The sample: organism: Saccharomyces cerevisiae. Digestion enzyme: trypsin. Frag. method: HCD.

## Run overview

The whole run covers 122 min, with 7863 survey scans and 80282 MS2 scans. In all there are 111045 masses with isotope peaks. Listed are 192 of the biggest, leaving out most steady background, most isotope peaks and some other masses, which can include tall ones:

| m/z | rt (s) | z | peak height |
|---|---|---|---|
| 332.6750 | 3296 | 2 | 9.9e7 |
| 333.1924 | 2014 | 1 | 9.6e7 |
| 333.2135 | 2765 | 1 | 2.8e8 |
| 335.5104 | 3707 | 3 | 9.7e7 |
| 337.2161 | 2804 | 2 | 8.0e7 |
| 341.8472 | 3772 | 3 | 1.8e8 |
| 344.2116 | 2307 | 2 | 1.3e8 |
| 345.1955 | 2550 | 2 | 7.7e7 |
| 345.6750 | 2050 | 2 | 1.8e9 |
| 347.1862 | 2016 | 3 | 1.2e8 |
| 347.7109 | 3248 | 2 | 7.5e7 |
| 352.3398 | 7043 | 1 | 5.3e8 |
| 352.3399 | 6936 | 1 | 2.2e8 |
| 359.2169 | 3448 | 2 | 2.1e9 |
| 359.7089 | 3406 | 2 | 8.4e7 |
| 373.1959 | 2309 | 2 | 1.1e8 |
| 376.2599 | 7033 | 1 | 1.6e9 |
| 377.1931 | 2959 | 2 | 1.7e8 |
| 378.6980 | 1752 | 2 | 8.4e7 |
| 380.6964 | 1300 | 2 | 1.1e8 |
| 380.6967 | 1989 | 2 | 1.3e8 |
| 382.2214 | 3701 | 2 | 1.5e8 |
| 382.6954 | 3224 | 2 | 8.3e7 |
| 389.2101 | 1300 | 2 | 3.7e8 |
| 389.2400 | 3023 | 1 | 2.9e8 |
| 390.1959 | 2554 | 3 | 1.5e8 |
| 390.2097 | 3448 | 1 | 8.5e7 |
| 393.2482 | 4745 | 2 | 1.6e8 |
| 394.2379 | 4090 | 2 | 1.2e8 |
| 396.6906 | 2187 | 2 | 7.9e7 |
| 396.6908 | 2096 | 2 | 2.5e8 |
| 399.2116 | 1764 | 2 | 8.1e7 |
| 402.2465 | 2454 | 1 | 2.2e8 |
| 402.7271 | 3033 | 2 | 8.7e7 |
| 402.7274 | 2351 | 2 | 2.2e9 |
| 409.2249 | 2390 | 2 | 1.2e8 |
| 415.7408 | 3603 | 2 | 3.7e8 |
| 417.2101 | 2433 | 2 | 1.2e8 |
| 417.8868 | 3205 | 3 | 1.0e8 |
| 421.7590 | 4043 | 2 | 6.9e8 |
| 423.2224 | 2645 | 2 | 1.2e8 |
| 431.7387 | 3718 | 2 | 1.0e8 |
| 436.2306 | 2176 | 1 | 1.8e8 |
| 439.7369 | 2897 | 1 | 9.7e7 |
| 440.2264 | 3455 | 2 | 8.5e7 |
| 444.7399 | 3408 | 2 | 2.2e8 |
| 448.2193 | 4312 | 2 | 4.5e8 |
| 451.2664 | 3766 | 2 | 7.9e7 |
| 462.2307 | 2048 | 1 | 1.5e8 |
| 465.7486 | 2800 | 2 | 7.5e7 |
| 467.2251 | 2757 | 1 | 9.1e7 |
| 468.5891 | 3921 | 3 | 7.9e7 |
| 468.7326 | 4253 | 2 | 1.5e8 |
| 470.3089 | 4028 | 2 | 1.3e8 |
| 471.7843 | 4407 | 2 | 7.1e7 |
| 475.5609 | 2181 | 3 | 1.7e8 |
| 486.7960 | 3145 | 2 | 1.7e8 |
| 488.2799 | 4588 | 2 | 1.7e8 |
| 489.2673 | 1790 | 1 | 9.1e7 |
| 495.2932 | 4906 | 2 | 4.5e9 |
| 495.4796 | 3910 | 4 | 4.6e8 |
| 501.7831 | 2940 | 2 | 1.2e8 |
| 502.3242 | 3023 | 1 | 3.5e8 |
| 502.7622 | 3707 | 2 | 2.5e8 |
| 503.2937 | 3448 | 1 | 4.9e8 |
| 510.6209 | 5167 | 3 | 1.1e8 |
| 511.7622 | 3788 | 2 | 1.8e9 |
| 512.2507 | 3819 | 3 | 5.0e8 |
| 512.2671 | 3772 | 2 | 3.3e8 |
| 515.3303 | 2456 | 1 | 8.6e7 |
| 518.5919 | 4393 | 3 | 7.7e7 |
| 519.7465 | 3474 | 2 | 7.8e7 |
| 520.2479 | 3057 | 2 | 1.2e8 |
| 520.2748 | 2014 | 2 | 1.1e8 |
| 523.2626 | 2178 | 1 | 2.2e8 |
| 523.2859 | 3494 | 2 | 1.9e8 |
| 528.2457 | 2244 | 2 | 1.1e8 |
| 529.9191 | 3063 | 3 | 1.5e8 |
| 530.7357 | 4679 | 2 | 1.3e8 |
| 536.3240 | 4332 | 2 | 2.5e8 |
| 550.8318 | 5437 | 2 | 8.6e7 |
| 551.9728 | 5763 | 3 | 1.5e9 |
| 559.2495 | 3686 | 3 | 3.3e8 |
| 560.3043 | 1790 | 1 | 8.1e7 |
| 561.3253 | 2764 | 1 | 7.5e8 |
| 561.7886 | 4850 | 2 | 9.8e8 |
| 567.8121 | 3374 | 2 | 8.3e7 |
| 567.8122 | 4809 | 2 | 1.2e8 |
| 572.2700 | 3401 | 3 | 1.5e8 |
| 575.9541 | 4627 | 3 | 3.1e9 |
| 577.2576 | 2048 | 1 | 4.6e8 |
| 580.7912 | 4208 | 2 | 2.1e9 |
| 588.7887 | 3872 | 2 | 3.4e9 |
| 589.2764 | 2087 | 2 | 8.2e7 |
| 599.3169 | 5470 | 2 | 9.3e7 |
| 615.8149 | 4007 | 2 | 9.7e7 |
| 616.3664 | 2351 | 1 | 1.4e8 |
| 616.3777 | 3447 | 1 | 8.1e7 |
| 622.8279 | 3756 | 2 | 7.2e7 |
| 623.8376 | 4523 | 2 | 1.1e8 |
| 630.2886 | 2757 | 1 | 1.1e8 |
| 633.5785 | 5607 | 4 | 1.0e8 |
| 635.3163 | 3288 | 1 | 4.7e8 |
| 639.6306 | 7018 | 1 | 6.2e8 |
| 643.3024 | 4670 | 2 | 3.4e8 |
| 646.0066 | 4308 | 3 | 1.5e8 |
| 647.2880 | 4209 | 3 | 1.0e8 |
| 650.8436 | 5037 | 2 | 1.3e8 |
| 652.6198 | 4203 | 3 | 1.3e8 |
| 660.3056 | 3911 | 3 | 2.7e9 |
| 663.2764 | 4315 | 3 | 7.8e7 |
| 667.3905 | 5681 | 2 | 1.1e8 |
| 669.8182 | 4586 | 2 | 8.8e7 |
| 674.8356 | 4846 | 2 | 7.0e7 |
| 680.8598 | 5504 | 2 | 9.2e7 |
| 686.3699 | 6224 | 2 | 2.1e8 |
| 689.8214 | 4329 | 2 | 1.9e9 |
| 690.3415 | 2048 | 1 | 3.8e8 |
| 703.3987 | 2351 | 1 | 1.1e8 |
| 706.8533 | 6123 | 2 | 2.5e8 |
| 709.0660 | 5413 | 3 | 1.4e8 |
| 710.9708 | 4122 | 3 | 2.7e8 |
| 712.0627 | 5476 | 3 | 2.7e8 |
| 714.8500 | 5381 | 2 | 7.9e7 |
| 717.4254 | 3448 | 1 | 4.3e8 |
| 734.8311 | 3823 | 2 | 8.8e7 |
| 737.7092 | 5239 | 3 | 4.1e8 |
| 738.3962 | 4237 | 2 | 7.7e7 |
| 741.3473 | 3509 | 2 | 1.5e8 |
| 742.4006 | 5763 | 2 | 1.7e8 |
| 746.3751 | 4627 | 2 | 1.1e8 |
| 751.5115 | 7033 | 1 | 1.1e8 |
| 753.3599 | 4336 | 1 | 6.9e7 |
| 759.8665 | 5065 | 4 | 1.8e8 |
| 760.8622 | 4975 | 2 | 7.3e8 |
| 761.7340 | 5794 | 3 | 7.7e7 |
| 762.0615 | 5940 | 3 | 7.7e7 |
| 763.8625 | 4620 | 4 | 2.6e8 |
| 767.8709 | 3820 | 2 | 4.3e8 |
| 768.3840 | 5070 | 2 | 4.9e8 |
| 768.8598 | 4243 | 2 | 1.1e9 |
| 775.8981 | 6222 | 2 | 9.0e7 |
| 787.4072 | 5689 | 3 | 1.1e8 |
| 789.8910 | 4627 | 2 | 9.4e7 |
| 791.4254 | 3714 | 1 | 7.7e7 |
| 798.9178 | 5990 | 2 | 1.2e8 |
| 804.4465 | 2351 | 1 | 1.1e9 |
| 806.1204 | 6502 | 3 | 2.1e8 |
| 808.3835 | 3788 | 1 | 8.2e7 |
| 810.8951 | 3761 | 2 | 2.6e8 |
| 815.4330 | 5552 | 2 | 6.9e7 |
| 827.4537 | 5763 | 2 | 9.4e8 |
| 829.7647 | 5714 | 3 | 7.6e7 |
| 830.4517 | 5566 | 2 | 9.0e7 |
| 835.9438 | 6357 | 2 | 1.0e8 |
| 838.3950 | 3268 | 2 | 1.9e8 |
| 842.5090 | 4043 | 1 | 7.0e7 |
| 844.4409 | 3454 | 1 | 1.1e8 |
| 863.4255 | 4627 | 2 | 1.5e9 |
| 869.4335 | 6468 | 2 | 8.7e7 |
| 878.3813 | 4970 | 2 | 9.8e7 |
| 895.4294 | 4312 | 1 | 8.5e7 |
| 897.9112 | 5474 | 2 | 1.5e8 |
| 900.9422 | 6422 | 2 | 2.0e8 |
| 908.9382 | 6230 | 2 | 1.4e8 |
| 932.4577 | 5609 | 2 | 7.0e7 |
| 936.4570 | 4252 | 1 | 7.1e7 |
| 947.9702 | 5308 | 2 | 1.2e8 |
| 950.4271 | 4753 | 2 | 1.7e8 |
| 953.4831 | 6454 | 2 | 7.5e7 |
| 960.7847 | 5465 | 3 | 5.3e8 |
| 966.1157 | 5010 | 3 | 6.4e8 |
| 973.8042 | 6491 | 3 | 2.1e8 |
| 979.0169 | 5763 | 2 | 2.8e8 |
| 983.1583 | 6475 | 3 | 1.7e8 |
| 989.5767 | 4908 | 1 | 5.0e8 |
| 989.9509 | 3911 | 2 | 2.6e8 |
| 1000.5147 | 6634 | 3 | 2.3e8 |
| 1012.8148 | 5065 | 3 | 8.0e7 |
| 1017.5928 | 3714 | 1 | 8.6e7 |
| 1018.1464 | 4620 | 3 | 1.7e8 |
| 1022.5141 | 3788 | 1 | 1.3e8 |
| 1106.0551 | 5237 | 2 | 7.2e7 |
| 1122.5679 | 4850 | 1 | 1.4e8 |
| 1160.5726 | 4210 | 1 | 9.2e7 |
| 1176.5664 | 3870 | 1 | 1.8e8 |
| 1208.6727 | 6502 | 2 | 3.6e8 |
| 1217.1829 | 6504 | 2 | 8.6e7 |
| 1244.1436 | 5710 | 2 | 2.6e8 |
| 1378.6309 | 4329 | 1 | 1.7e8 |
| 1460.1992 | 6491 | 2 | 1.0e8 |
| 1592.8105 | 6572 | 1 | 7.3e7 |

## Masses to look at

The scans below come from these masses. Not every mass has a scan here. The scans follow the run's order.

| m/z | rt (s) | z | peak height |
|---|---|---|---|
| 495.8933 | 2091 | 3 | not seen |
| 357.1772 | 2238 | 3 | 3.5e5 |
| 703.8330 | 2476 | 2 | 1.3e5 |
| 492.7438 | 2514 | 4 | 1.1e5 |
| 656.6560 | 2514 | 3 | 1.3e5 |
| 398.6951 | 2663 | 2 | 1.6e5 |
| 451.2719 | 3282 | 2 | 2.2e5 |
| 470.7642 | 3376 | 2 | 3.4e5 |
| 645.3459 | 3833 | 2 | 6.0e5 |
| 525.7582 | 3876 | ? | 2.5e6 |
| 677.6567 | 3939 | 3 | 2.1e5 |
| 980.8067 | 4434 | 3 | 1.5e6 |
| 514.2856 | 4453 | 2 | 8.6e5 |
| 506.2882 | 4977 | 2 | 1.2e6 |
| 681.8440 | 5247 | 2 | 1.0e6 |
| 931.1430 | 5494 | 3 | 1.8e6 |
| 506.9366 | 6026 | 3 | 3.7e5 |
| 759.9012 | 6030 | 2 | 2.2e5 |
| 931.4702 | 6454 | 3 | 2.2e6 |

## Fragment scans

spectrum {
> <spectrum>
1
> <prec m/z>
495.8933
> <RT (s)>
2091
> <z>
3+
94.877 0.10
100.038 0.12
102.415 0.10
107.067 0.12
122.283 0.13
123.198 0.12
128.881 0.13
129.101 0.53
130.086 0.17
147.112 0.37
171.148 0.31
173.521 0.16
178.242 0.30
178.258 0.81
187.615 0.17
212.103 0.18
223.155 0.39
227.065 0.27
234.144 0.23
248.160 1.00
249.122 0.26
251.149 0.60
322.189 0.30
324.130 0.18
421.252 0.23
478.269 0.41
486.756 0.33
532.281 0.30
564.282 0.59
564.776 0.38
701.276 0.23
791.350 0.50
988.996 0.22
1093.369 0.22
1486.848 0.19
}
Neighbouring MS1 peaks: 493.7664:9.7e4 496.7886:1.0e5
Sequence: unknown

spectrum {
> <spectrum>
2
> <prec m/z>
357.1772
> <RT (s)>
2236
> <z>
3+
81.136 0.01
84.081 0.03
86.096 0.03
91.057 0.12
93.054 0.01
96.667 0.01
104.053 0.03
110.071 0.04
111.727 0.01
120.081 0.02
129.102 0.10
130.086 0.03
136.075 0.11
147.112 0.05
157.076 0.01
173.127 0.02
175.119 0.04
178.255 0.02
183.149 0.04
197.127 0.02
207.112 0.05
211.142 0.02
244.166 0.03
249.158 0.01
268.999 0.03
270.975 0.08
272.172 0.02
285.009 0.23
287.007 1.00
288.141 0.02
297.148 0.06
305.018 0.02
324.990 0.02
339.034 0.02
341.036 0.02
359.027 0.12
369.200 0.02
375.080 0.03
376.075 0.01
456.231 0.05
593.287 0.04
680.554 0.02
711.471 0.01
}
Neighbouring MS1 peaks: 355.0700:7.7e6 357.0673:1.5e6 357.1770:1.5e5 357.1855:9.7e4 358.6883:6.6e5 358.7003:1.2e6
Sequence: AYLEHSGHR
Match confidence: 65%
Assigned peaks: immonium L/I at 86.10, immonium H at 110.07, immonium Y at 136.08, y1 at 175.12, a2 at 207.11, y5-H2O^2 at 288.14, y5^2 at 297.15, y3 at 369.20, y4 at 456.23, y5 at 593.29

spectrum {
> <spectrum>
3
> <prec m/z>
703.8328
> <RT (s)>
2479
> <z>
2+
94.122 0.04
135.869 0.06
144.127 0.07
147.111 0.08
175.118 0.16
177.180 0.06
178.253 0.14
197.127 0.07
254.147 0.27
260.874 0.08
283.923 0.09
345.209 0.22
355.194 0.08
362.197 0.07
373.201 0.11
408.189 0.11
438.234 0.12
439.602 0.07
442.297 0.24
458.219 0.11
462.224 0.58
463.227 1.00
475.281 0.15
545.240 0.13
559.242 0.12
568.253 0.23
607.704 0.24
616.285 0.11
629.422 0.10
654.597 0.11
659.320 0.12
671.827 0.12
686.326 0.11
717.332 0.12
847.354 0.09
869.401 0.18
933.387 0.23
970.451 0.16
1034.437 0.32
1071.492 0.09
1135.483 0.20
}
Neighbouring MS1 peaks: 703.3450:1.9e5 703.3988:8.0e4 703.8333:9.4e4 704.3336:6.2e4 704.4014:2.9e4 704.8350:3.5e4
Sequence: GTLTTSETAHNM[Oxidation]K
Match confidence: 99%
Assigned peaks: y1 at 147.11, b3-H2O at 254.15, a4 at 345.21, b4-H2O at 355.19, b4 at 373.20, y3 at 408.19, y4 at 545.24, y10-H2O^2 at 559.24, y10^2 at 568.25, y5 at 616.29, precursor-CH4SO^2 at 671.83, y6 at 717.33, y8-CH4SO at 869.40, y8 at 933.39, y9-CH4SO at 970.45, y9 at 1034.44, y10-CH4SO at 1071.49, y10 at 1135.48

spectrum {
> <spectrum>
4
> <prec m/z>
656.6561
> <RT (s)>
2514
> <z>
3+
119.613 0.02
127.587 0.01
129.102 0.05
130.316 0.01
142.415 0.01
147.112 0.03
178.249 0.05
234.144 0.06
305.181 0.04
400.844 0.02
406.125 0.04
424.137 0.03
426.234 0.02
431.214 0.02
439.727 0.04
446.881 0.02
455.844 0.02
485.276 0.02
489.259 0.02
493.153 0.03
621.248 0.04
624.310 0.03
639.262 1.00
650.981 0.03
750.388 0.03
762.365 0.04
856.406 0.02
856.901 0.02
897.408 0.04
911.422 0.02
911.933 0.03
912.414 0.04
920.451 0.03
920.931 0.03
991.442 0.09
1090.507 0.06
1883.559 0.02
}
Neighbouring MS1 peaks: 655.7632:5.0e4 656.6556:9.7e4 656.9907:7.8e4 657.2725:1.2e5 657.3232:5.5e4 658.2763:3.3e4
Sequence: KQIDQHQVNDTTQQER
Match confidence: 90%
Assigned peaks: b7-NH3^2 at 431.21, b7^2 at 439.73, b4 at 485.28, b8^2 at 489.26, precursor-NH3^3 at 650.98, b6 at 750.39, y6 at 762.37, y14^2 at 856.41, y14^2 13C at 856.90, b15^2 at 897.41, y15-H2O^2 at 911.42, y15-NH3^2 at 911.93, y8 at 991.44, y9 at 1090.51

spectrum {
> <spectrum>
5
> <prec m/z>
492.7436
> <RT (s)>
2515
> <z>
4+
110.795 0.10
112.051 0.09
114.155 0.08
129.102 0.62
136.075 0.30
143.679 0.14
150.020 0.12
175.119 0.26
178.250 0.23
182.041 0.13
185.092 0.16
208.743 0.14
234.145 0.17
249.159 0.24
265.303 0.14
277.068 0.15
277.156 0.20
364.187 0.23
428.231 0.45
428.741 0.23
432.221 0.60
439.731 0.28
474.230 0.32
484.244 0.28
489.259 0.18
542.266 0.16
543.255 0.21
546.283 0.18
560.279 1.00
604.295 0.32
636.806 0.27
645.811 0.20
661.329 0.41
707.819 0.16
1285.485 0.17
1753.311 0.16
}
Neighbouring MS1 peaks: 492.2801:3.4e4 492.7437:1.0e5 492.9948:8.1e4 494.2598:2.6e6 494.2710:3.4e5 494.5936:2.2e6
Sequence: KQIDQHQVNDTTQQER
Match confidence: 90%
Assigned peaks: y1 at 175.12, y3 at 432.22, b7^2 at 439.73, b8^2 at 489.26, y4-H2O at 542.27, y4-NH3 at 543.26, b9^2 at 546.28, y4 at 560.28, b11-NH3^2 at 645.81, y5 at 661.33

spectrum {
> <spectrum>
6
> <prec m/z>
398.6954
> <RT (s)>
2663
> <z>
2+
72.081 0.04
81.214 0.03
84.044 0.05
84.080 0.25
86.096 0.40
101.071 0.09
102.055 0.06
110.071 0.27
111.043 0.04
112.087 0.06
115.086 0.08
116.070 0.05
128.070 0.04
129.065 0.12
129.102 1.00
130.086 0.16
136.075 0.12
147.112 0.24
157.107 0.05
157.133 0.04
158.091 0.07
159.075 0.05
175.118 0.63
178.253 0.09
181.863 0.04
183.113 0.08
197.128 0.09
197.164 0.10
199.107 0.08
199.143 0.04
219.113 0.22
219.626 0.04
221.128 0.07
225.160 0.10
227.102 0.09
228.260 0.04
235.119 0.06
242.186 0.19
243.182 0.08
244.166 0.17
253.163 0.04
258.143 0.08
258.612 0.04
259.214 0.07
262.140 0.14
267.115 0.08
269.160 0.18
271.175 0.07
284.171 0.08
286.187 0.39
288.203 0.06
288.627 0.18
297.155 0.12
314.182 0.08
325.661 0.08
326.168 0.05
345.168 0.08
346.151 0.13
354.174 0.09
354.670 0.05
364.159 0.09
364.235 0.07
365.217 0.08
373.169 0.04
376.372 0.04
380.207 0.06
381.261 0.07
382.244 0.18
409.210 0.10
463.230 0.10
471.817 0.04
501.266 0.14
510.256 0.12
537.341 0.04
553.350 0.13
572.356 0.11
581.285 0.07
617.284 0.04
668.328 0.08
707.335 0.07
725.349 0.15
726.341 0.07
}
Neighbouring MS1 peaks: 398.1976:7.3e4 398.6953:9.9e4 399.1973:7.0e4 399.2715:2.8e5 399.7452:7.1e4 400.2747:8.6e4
Sequence: AGSATFDK
Match confidence: 99%
Assigned peaks: immonium K-NH3 at 84.08, a2 at 101.07, b2 at 129.07, y1-H2O at 129.10, y1-NH3 at 130.09, y1 at 147.11, y2 at 262.14, y6-H2O^2 at 325.66, y7-H2O^2 at 354.17, y7-NH3^2 at 354.67, y3 at 409.21, y4 at 510.26, y5 at 581.29, y6 at 668.33, y7-H2O at 707.34, y7 at 725.35

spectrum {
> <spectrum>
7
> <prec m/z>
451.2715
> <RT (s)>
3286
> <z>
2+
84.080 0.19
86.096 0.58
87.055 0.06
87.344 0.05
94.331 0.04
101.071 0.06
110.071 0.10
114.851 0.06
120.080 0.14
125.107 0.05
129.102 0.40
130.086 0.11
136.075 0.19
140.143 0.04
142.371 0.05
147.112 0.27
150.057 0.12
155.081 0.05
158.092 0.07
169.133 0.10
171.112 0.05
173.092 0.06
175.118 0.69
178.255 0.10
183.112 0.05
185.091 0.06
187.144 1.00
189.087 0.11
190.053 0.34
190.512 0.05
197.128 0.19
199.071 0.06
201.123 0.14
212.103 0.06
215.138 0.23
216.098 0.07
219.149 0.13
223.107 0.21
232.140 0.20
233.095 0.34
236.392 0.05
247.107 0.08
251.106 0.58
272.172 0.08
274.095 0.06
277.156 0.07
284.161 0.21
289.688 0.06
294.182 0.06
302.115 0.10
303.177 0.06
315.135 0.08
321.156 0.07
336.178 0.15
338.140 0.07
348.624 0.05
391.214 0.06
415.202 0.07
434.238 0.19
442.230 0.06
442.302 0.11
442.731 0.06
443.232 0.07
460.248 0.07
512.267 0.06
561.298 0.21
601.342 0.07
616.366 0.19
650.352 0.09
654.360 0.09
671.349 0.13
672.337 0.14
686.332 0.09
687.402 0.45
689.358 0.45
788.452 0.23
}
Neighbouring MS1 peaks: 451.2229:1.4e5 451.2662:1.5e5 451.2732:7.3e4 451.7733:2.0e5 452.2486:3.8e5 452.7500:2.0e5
Sequence: LTASSPVVK
Match confidence: 99%
Assigned peaks: immonium K-NH3 at 84.08, immonium L/I at 86.10, y1-H2O at 129.10, y1-NH3 at 130.09, y1 at 147.11, a2 at 187.14, b2-H2O at 197.13, b2 at 215.14, int SPV at 284.16, b5-H2O at 442.23, y4 at 442.30, y6 at 616.37, y7 at 687.40, y8 at 788.45

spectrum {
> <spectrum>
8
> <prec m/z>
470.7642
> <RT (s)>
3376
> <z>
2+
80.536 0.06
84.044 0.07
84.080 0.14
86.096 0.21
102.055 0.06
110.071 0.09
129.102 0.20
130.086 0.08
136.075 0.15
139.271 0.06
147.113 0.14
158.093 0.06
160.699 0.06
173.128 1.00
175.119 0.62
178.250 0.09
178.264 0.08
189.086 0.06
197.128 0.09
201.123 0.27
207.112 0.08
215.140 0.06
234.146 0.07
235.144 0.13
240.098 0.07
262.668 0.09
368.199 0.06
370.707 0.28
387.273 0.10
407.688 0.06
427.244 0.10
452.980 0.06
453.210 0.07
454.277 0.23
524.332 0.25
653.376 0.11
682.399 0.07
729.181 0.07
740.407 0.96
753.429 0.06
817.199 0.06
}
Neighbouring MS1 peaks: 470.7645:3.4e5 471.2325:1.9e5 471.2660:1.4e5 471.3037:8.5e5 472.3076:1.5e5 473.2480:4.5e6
Sequence: SISEHVLR
Match confidence: 99%
Assigned peaks: immonium E-H2O at 84.04, immonium L/I at 86.10, immonium E at 102.06, immonium H at 110.07, y1-NH3 at 158.09, a2 at 173.13, y1 at 175.12, b2 at 201.12, y4^2 at 262.67, y6^2 at 370.71, y3 at 387.27, int SEHV at 453.21, y4 at 524.33, y5 at 653.38, y6 at 740.41

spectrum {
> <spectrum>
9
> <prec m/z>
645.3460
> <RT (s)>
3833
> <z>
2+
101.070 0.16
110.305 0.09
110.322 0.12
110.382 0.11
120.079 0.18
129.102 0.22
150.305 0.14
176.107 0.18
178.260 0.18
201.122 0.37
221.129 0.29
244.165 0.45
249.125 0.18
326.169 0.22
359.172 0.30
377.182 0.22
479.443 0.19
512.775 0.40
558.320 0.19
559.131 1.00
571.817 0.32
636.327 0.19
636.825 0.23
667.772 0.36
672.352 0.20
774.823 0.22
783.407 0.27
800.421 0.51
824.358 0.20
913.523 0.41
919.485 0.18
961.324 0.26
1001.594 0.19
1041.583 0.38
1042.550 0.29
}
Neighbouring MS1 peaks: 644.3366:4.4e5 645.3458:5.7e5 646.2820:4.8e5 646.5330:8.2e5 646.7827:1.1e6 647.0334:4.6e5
Sequence: FTQLQNGEKPK
Match confidence: 99%
Assigned peaks: immonium Q at 101.07, immonium F at 120.08, y1-H2O at 129.10, a2 at 221.13, y2 at 244.17, b2 at 249.13, b3-H2O at 359.17, b3 at 377.18, y9-NH3^2 at 512.78, y5 at 558.32, y10^2 at 571.82, precursor-NH3^2 at 636.83, y7-NH3 at 783.41, y7 at 800.42, y8 at 913.52, y9 at 1041.58

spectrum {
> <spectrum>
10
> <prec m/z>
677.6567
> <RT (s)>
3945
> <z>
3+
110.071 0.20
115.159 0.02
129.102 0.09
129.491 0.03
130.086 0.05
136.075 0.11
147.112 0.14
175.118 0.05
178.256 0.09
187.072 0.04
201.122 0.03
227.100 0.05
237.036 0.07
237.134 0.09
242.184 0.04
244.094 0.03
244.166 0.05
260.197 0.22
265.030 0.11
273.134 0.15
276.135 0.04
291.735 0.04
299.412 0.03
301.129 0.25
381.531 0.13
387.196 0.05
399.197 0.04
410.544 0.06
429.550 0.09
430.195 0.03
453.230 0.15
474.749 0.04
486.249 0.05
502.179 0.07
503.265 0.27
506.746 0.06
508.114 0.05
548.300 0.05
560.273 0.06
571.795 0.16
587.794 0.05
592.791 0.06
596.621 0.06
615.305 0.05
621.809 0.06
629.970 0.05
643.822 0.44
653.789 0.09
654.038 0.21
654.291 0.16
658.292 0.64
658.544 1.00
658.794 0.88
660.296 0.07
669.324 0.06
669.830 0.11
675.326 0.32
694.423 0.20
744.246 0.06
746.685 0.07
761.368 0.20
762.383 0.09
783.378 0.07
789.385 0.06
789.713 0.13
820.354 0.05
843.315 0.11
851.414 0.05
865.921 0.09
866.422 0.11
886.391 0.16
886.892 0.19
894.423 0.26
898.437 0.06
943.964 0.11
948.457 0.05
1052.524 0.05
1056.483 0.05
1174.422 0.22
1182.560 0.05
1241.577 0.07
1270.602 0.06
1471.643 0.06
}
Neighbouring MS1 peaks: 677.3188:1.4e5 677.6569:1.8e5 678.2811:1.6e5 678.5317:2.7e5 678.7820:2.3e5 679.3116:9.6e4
Sequence: HYFQTLGQSAHPDSSDIK
Match confidence: 90%
Assigned peaks: immonium H at 110.07, y1-H2O at 129.10, y1-NH3 at 130.09, immonium Y at 136.08, y1 at 147.11, y2-H2O at 242.18, y2 at 260.20, a2 at 273.13, b2 at 301.13, b3-H2O at 430.20, int PDSSD at 502.18, y11^2 at 592.79, y13-NH3^2 at 669.32, b12-H2O^2 at 675.33, y7 at 761.37, y15-H2O^2 at 783.38, b15-NH3^2 at 820.35, y16^2 at 865.92, y16^2 13C at 866.42, b16^2 at 886.39, b16^2 13C at 886.89, y8 at 898.44, y10 at 1056.48, y12 at 1241.58, b11 at 1270.60

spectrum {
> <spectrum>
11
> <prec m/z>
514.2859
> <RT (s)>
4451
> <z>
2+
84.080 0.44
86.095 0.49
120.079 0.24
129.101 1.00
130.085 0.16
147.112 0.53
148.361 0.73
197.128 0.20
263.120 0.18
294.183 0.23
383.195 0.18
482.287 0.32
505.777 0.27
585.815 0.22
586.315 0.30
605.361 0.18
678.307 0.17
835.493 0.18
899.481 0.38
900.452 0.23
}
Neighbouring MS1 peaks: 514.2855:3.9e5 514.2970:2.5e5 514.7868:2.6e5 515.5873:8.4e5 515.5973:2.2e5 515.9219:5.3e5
Sequence: KFM[Oxidation]PTLFK
Match confidence: 99%
Assigned peaks: immonium K-NH3 at 84.08, immonium L/I at 86.10, immonium F at 120.08, y1-H2O at 129.10, y1-NH3 at 130.09, y1 at 147.11, y2 at 294.18, precursor-CH4SO^2 at 482.29, precursor-NH3^2 at 505.78, y5 at 605.36, y7 at 899.48

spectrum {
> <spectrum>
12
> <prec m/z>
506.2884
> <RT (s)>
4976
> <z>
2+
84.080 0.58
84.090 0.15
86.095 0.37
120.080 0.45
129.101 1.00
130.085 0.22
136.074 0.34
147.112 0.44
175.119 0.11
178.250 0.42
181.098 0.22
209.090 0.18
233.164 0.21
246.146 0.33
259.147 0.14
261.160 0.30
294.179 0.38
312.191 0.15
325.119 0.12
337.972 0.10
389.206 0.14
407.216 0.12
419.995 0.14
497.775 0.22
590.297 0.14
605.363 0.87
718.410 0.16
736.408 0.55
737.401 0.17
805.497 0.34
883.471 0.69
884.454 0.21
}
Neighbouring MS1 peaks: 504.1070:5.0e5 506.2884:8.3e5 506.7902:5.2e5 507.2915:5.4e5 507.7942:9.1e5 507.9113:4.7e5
Relative to scan 11, this peptide measures about 15.99 Da lighter. The peaks in common include that scan's y1, y2 and y5. Shifted by that mass: that scan's y7 to 883.47.
Sequence: KFMPTLFK
Match confidence: 99%
Assigned peaks: immonium K-NH3 at 84.08, immonium L/I at 86.10, immonium F at 120.08, y1-H2O at 129.10, y1-NH3 at 130.09, y1 at 147.11, int LF-CO at 233.16, y4-NH3^2 at 246.15, b2-NH3 at 259.15, int LF at 261.16, y2 at 294.18, int PTL at 312.19, b3-H2O at 389.21, b3 at 407.22, precursor-NH3^2 at 497.78, y5 at 605.36, y6 at 736.41, y7 at 883.47

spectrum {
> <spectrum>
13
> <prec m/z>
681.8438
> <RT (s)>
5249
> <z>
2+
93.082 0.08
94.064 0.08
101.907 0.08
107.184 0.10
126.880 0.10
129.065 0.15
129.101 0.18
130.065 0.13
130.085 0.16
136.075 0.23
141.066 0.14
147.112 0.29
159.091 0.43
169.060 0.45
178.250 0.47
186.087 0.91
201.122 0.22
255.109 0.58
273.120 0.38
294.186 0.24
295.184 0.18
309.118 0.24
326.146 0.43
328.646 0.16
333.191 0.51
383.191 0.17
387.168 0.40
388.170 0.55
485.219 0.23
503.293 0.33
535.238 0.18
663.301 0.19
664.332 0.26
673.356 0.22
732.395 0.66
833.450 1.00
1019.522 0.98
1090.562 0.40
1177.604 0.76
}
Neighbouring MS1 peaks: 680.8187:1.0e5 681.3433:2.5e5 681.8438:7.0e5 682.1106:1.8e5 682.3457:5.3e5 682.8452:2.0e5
Sequence: GQSAWTTQGIWK
Match confidence: 99%
Assigned peaks: y1-H2O at 129.10, y1-NH3 at 130.09, y1 at 147.11, immonium W at 159.09, b2-NH3 at 169.06, b2 at 186.09, b3-H2O at 255.11, b3 at 273.12, b4-H2O at 326.15, y2 at 333.19, y4 at 503.29, y6 at 732.40, y7 at 833.45, y8 at 1019.52, y9 at 1090.56, y10 at 1177.60

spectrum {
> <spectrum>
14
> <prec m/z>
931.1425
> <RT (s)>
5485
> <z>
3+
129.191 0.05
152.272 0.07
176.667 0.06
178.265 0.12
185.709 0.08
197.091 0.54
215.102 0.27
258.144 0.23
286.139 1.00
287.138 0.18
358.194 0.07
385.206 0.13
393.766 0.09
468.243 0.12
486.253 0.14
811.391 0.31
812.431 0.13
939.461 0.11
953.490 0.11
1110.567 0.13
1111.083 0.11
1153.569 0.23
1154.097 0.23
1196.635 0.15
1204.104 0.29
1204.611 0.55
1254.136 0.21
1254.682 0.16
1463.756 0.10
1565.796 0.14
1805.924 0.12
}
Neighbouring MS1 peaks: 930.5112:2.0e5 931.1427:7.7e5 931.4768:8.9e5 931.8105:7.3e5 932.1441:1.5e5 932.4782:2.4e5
Sequence: [Acetyl]-TAAVTSSNIVLETHESGIKPYFEQK
Match confidence: 90%
Assigned peaks: b2-H2O at 197.09, b2 at 215.10, a3 at 258.14, b3 at 286.14, b4 at 385.21, b5-H2O at 468.24, b5 at 486.25, y6 at 811.39, y20^2 at 1153.57, y10 at 1196.64, y21^2 at 1204.10, y21^2 13C at 1204.61, y15 at 1805.92

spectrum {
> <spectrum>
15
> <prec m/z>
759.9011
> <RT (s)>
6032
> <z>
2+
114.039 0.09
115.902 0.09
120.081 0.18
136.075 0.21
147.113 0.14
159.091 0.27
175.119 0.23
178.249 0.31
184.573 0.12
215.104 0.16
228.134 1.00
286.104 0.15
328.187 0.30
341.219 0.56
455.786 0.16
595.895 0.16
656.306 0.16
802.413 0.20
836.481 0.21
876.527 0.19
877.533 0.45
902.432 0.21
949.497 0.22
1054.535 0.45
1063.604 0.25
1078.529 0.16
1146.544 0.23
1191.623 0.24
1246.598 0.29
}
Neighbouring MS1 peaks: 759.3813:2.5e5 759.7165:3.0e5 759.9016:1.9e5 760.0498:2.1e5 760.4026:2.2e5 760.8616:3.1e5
Sequence: VDLLEFAYNHGIK
Match confidence: 99%
Assigned peaks: immonium F at 120.08, immonium Y at 136.08, y1 at 147.11, b2 at 215.10, b3 at 328.19, y7 at 802.41, y8 at 949.50, y9 at 1078.53, y10 at 1191.62

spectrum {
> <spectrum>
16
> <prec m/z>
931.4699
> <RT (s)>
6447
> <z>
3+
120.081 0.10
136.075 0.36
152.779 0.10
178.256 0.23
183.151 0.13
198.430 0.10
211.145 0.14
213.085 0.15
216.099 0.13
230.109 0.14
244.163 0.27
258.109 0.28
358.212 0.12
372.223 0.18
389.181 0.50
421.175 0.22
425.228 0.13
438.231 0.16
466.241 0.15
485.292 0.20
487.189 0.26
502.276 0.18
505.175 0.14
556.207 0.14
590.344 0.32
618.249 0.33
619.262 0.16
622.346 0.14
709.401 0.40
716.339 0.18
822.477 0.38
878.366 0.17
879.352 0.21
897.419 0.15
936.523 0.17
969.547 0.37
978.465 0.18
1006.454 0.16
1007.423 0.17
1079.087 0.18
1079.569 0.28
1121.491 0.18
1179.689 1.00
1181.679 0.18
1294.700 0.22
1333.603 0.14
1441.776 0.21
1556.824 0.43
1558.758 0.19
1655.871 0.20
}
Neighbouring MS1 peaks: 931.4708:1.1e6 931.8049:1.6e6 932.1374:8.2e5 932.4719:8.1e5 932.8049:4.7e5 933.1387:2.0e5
Sequence: QEYTNPYQLVDFDPLFISHLGAPK
Match confidence: 99%
Assigned peaks: immonium F at 120.08, immonium Y at 136.08, int PL at 211.15, int DP at 213.09, a2 at 230.11, y2 at 244.16, b2 at 258.11, int PLF at 358.21, y4 at 372.22, int PYQ at 389.18, b3 at 421.18, y11^2 at 590.34, b5-H2O at 618.25, y7 at 709.40, y8 at 822.48, b7-H2O at 878.37, b7-NH3 at 879.35, y9 at 969.55, b8-NH3 at 1007.42, y19^2 at 1079.09, y11 at 1179.69, y12 at 1294.70, b11-H2O at 1333.60, y13 at 1441.78, y14 at 1556.82, y15 at 1655.87

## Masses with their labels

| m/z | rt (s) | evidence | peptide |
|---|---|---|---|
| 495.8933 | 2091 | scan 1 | unknown |
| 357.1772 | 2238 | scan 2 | AYLEHSGHR (uncertain) |
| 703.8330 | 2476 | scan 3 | GTLTTSETAHNM[Oxidation]K |
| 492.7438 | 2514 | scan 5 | KQIDQHQVNDTTQQER |
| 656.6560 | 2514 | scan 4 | KQIDQHQVNDTTQQER |
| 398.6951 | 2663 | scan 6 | AGSATFDK |
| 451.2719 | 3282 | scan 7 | LTASSPVVK |
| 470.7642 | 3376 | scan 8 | SISEHVLR |
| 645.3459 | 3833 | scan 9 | FTQLQNGEKPK |
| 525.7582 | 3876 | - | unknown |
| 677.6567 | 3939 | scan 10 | HYFQTLGQSAHPDSSDIK |
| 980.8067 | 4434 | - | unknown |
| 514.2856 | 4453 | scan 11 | KFM[Oxidation]PTLFK |
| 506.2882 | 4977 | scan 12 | KFMPTLFK |
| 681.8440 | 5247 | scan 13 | GQSAWTTQGIWK |
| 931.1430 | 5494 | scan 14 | [Acetyl]-TAAVTSSNIVLETHESGIKPYFEQK |
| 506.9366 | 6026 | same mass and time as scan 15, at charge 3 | VDLLEFAYNHGIK |
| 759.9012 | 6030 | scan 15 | VDLLEFAYNHGIK |
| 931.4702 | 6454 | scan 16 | QEYTNPYQLVDFDPLFISHLGAPK |